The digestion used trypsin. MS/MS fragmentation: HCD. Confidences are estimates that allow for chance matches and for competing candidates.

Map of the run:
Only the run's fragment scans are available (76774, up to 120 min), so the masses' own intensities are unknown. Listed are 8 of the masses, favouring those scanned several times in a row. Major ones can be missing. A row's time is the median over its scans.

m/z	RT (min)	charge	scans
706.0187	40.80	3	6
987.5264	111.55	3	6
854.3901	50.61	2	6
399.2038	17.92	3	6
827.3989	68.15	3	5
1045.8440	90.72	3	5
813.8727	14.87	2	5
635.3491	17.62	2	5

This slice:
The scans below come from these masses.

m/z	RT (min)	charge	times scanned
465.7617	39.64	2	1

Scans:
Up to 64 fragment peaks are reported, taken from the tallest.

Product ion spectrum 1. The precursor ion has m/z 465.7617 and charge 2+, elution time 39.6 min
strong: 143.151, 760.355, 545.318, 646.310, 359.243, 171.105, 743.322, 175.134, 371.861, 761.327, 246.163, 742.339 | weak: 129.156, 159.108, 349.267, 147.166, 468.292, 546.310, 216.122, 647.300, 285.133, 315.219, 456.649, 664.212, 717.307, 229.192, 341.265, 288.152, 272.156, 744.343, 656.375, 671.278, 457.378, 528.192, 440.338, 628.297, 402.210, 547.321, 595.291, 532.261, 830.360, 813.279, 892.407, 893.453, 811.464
Explained peaks:
| m/z | ion |
|---|---|
| 246.16 | y(2) +AR |
| 359.24 | y(3) +L |
| 545.32 | y(4) +W |
Sequence: GLNTWLAR, probability 90%

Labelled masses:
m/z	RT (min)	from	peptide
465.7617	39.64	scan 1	GLNTWLAR